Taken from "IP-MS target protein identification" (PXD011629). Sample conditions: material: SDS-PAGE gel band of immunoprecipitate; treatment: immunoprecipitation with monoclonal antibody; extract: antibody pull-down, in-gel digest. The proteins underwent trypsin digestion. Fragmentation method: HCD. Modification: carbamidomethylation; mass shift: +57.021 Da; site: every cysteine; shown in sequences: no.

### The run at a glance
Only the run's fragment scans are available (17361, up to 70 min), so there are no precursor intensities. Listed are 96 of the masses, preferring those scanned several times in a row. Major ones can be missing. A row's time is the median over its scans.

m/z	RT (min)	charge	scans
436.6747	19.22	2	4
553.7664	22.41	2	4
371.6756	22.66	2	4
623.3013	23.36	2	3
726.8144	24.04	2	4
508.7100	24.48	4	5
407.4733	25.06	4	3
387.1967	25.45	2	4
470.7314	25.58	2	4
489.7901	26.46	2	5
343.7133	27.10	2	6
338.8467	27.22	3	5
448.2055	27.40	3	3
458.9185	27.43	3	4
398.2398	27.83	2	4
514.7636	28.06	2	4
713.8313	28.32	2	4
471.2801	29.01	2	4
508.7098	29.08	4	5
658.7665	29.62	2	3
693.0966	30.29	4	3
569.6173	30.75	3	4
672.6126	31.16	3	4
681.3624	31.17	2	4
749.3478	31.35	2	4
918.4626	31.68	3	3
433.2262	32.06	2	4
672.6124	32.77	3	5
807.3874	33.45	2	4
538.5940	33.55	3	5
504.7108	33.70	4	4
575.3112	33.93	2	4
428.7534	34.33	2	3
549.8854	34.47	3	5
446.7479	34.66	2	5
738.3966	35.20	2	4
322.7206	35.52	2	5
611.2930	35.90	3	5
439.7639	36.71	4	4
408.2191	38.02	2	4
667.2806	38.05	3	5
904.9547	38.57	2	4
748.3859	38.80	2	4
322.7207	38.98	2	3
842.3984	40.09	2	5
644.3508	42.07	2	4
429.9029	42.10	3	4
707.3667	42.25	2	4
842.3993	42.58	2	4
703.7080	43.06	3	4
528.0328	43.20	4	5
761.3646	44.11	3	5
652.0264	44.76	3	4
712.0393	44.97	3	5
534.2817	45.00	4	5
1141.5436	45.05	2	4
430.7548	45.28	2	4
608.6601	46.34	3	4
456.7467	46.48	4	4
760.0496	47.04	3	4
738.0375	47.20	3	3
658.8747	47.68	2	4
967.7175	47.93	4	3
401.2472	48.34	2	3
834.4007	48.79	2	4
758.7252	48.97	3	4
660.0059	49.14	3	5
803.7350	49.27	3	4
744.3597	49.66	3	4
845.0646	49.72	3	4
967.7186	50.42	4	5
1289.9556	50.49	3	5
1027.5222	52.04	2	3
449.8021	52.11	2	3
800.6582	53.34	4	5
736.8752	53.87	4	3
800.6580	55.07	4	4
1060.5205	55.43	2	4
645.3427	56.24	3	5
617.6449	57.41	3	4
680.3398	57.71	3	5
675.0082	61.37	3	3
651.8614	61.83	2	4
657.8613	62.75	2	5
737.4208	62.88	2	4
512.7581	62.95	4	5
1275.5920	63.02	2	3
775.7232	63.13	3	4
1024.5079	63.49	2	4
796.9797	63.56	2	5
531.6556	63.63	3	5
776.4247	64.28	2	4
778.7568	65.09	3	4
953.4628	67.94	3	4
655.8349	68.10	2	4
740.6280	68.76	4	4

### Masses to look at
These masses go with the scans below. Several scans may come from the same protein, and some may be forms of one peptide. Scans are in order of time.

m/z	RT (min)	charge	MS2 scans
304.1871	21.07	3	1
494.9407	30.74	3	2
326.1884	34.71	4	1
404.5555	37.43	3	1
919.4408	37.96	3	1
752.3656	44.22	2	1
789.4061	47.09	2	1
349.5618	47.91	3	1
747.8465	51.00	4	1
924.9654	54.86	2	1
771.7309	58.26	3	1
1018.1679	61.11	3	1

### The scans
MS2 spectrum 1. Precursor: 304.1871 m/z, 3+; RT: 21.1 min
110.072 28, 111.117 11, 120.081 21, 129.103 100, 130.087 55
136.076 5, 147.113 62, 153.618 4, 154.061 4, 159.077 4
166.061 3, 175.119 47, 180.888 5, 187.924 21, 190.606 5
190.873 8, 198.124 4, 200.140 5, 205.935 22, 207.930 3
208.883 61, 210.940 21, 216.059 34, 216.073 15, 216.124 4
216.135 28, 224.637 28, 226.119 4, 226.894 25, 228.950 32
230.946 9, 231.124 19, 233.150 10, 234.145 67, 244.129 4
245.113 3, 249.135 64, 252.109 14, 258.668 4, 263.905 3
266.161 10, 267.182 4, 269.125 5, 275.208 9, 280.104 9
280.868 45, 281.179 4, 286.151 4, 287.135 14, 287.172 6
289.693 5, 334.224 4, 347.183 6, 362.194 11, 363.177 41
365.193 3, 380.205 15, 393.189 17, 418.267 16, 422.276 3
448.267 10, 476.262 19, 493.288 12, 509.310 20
Fragment ions:
  129.103 y1-H2O
  234.145 y2
  249.135 b2-NH3
  147.113 y1
  130.087 y1-NH3
  363.177 b3-NH3
  216.135 y2-H2O
  110.072 Imm-H
  476.262 b4-NH3
  418.267 y4
  380.205 b3
  493.288 b4
  362.194 b3-H2O
  266.161 b2
  287.172 y3-H2O
  190.606 b3^2
  365.193 int. HNL
Sequence: KHNLLASK 0.98

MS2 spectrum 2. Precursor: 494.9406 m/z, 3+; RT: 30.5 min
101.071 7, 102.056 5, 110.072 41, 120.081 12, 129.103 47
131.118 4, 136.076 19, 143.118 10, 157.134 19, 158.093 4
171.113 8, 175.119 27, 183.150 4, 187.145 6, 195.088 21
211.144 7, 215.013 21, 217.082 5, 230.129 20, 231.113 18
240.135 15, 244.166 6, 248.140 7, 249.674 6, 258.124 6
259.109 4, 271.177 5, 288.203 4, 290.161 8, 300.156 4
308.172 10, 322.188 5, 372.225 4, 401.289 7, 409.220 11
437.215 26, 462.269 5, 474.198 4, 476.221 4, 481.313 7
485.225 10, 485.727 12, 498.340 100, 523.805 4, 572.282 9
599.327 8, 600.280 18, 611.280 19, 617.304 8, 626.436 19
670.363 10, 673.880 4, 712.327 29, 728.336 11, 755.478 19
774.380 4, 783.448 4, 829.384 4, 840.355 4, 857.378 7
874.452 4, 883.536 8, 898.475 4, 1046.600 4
Fragment ions:
  498.340 y4
  110.072 Imm-H
  175.119 y1
  437.215 b4
  195.088 b2
  136.076 Imm-Y
  626.436 y5
  755.478 y6
  600.280 b5
  409.220 a4
  728.336 b6
  308.172 b3
  143.118 int. GI-CO
  572.282 a5
  883.536 y7
  290.161 b3-H2O
  171.113 int. GI
  481.313 y4-NH3
  401.289 y3
  857.378 b7
  101.071 Imm-Q
  211.144 int. PL
  249.674 y4^2
  102.056 Imm-E
  271.177 y2-NH3
  288.203 y2
  158.093 y1-NH3
  840.355 b7-NH3
  1046.600 y8
  829.384 a7
  183.150 int. PL-CO
  300.156 int. GIE
  523.805 y8^2
Sequence: HGIEYQEKPLLR 0.99
Further peaks fit a co-eluting peptide: AIGTDEDLAHSSIR, charge 3, m/z 495.58; its peaks: y4 462.269, y5 599.327, y6 670.363, y7 783.448, y8 898.475

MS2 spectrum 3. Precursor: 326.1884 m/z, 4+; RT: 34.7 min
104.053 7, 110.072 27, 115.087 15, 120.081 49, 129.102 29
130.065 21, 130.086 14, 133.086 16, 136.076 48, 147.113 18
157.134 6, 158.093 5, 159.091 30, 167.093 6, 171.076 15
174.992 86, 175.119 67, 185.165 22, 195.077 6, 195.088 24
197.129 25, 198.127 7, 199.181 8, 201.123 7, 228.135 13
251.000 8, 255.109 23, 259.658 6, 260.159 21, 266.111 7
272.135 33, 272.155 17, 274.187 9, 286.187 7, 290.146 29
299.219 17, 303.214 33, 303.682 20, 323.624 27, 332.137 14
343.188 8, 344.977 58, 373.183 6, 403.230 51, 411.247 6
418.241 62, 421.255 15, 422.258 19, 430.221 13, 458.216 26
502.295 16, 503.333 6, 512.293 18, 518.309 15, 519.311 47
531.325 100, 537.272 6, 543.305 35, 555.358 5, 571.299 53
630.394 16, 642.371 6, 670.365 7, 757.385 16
Fragment ions:
  531.325 y4
  418.241 y3
  303.214 y2
  159.091 Imm-W
  129.102 y1-H2O
  147.113 y1
  630.394 y5
  130.086 y1-NH3
  286.187 y2-NH3
  373.183 b3
Sequence: TDRWLVIDRK 0.99

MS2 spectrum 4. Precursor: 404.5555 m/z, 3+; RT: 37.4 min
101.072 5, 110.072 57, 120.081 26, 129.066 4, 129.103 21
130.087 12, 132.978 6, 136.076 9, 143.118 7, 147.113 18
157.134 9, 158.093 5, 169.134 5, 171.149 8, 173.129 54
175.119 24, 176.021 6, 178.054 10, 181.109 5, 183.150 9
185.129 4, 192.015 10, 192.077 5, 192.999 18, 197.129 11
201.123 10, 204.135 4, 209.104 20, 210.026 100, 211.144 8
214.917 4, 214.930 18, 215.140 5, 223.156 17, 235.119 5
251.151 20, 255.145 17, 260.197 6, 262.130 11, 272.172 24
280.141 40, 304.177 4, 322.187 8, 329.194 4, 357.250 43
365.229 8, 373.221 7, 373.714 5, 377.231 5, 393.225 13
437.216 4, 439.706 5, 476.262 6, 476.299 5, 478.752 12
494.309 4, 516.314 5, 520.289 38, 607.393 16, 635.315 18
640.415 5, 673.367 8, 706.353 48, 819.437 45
Fragment ions:
  110.072 Imm-H
  706.353 y6
  819.437 y7
  280.141 int. AAH
  520.289 y4
  120.081 Imm-F
  175.119 y1
  272.172 y2
  635.315 y5
  255.145 y2-NH3
  393.225 b4
  478.752 y8^2
  157.134 a2
  322.187 int. AHL
  365.229 a4
  373.221 y3
  158.093 y1-NH3
  185.129 b2
  437.216 int. HLAD
Sequence: IAAHLADFTPR 0.99

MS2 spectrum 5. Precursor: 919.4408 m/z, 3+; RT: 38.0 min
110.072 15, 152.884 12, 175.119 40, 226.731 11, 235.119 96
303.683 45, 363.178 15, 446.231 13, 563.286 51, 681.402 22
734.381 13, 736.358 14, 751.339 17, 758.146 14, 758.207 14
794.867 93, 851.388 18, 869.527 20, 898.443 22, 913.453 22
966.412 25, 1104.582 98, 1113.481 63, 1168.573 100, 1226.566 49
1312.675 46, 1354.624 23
Fragment ions:
  1168.573 b11
  1104.582 b11-CH4SO
  235.119 int. PH
  794.867 y14^2
  1113.481 y10
  1226.566 y11
  175.119 y1
  966.412 y9
  1354.624 y12
  681.402 b6
  851.388 y8
  363.178 int. PHQ
  110.072 Imm-H
  736.358 y7
Sequence: RIPVSQPGM[+15.9949]ADPHQLFDDTSSAQSR 0.90

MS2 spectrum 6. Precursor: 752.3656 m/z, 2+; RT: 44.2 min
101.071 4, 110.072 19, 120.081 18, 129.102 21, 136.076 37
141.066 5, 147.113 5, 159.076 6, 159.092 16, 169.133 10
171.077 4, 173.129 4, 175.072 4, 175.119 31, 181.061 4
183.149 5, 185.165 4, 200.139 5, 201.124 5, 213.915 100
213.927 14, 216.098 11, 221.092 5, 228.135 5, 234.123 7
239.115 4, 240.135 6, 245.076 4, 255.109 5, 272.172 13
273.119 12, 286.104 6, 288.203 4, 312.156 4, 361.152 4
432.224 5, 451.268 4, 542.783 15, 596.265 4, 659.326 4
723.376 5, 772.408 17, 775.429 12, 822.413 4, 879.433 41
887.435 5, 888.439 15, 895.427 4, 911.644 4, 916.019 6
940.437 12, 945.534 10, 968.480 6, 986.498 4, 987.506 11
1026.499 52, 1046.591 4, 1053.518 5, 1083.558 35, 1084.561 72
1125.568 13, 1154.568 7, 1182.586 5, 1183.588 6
Fragment ions:
  1026.499 y8
  879.433 y7
  136.076 Imm-Y
  175.119 y1
  120.081 Imm-F
  1125.568 y9
  216.098 int. GTG
  1183.588 y10+i
  1182.586 y10
  221.092 b2
  432.224 int. VFGQ
  822.413 y6
  101.071 Imm-Q
  288.203 y2
  361.152 b4-H2O
  451.268 y3
Sequence: YGTGVFGQNEYLR 0.99

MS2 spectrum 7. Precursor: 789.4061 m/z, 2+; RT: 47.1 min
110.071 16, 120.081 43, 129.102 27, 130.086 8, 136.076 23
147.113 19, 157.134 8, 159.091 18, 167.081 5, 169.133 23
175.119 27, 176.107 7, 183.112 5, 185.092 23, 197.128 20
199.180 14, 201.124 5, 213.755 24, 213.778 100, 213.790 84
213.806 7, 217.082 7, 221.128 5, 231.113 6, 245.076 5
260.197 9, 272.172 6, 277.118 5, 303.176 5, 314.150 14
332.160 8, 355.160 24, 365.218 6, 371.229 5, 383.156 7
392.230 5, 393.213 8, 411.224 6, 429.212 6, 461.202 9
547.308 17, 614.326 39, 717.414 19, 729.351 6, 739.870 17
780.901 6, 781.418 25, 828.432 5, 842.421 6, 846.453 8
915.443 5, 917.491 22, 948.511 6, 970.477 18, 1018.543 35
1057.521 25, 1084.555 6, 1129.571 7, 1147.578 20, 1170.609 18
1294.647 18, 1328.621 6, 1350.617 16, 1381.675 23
Fragment ions:
  120.081 Imm-F
  1018.543 y10
  129.102 y1-H2O
  169.133 a2
  1381.675 y13
  917.491 y9
  1147.578 y11
  197.128 b2
  147.113 y1
  717.414 y7
  1294.647 y12
  739.870 y14^2
  547.308 y5
  314.150 int. PSF-H2O
  260.197 y2
  461.202 int. PSFE
  332.160 int. PSF
  846.453 y8
  130.086 y1-NH3
  1129.571 y11-H2O
  780.901 precursor-NH3^2
  371.229 y3-H2O
Sequence: VPSFETAEGIGTELK 0.99

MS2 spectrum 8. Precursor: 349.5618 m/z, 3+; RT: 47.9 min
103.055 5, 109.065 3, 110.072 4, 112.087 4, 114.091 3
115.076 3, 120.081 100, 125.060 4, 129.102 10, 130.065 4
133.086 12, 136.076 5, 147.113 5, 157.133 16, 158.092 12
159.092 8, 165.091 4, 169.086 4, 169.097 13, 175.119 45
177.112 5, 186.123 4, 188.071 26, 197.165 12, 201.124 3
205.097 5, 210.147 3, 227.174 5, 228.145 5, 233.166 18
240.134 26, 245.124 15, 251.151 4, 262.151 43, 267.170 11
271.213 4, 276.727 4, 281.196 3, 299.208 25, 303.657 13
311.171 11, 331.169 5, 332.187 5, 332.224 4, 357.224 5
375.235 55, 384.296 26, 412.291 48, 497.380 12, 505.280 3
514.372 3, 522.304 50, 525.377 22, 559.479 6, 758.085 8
Fragment ions:
  120.081 Imm-F
  375.235 y3
  522.304 y4
  412.291 b4
  175.119 y1
  262.151 y2
  384.296 a4
  299.208 b3
  525.377 b5
  245.124 y2-NH3
  169.097 b2-NH3
  497.380 a5
  158.092 y1-NH3
  357.224 y3-H2O
  227.174 int. II
  271.213 a3
  112.087 Imm-R-NH3
  186.123 b2
  281.196 b3-H2O
  505.280 y4-NH3
  201.124 int. IS
Sequence: KGIILFISR 0.99

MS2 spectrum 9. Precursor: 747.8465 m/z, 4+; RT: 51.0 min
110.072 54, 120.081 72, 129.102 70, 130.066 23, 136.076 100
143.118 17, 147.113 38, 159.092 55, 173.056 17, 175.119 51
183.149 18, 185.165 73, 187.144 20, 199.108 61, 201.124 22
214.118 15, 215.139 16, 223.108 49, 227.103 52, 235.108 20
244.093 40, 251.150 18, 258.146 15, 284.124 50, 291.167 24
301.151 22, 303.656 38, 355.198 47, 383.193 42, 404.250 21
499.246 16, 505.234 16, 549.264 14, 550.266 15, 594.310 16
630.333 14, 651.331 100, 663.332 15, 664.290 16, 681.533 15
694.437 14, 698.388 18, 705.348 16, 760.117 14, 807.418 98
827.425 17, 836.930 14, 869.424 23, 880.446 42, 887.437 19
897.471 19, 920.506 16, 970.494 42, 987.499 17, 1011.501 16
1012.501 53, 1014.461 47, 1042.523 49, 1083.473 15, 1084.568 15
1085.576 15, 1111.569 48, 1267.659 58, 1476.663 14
Fragment ions:
  651.331 y7
  136.076 Imm-Y
  807.418 y9
  159.092 Imm-W
  110.072 Imm-H
  175.119 y1
  244.093 b3
  173.056 b2
  920.506 y10
  594.310 y6
  214.118 int. GVG
Sequence: N[+0.9840]GALSTHNWTYWQCGQYLGVGPGAHGR 0.90

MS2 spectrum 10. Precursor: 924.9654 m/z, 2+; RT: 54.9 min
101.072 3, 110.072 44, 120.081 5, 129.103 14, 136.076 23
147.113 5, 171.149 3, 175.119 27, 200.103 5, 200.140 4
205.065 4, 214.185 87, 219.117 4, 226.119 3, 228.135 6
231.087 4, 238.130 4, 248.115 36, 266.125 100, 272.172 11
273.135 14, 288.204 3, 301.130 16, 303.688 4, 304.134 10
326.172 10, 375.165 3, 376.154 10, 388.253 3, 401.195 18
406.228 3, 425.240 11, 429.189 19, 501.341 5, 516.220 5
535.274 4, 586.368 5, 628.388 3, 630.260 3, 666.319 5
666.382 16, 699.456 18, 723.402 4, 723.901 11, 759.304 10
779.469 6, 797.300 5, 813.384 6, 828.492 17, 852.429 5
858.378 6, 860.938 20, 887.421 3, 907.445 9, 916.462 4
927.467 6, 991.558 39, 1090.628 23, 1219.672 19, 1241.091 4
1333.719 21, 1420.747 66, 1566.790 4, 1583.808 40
Fragment ions:
  266.125 b3
  1420.747 y12
  110.072 Imm-H
  1583.808 y13
  991.558 y8
  248.115 b3-H2O
  175.119 y1
  136.076 Imm-Y
  1090.628 y9
  1333.719 y11
  860.938 y14^2
  1219.672 y10
  429.189 b4
  401.195 a4
  699.456 y6
  828.492 y7
  301.130 int. HY
  273.135 int. HY-CO
  759.304 b7
  858.378 b8
  228.135 int. QV
  516.220 b5
  586.368 y5
  852.429 y14-NH3^2
  200.103 int. AQ
  916.462 precursor-NH3^2
  1566.790 y13-NH3
  200.140 int. QV-CO
  238.130 a3
  630.260 b6
  288.204 y2
  101.072 a2
Sequence: GAHYSNEVYELAQVLR 0.99

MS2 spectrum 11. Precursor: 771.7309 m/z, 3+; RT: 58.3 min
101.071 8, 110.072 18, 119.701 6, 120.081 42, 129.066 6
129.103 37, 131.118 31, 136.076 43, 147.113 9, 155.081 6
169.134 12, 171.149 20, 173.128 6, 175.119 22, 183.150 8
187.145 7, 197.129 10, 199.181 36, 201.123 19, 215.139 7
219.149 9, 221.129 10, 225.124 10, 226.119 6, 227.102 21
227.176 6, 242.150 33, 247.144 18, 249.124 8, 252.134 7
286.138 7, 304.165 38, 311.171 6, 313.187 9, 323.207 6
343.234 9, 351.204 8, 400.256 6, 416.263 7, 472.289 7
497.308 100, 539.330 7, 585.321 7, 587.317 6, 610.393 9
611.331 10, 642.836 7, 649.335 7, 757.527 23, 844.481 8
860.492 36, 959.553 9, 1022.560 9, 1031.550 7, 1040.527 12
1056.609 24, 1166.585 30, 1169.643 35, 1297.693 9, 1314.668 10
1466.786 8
Fragment ions:
  497.308 y5
  136.076 Imm-Y
  120.081 Imm-F
  129.103 y1-H2O
  860.492 y8
  242.150 b2
  1056.609 y10
  225.124 b2-NH3
  147.113 y1
  343.234 y3
  313.187 b3
  610.393 y6
  959.553 y9
  101.071 Imm-Q
  351.204 int. PGPV
  252.134 int. PGP
  400.256 y4
Sequence: LQAEDYKFDFPVSYLPGPVK 0.99
Further peaks fit a co-eluting peptide: VFGAPEVLENLEVK, charge 2, m/z 772.42; its peaks: b2 247.144, b3 304.165, y7 844.481, y10 1169.643, y12 1297.693

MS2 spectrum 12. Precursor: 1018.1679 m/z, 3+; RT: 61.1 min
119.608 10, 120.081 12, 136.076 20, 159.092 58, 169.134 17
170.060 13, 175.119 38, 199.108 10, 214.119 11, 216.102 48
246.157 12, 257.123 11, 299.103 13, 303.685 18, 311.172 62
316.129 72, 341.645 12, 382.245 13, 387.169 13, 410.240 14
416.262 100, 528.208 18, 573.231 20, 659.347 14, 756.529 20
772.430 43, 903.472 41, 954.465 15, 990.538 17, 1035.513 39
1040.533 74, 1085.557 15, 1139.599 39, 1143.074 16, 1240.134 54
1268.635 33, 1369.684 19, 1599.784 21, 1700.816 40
Fragment ions: no ion series assigned
Sequence: not identified
A peptide near this m/z would explain some peaks: WEAGEPVNVGAQLTTETEVHMLQDGIAR, charge 3, m/z 1017.83; its peaks: y1 175.119, y2 246.157, b2 316.129, b3 387.169, y4 416.262, b5 573.231, y6 659.347, y7 772.430, y8 903.472, y9 1040.533, y10 1139.599, y11 1268.635, y12 1369.684, y14 1599.784, y15 1700.816

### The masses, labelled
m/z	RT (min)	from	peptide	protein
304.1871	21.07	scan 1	KHNLLASK	SPTBN1
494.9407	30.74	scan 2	HGIEYQEKPLLR	FADS2
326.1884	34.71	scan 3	TDRWLVIDRK	FADS2
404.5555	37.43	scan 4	IAAHLADFTPR	DNAJC13
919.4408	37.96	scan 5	RIPVSQPGM[+15.9949]ADPHQLFDDTSSAQSR	YIF1B
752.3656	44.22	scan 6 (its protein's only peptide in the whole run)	YGTGVFGQNEYLR	C1orf43 (rests on one peptide)
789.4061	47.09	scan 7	VPSFETAEGIGTELK	SLC30A9
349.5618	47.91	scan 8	KGIILFISR	MRPS2
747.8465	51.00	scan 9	N[+0.9840]GALSTHNWTYWQCGQYLGVGPGAHGR	RSAD1
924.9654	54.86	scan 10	GAHYSNEVYELAQVLR	GIMAP1
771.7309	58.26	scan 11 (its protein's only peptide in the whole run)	LQAEDYKFDFPVSYLPGPVK	SMPD4 (rests on one peptide)
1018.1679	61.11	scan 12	unassigned	-

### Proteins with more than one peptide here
- Scans 2 and 3: 2 peptides of Acyl-CoA 6-desaturase (FADS2, O95864, Homo sapiens). These scans cover residues 33-42 and 410-421 of its 444 residues.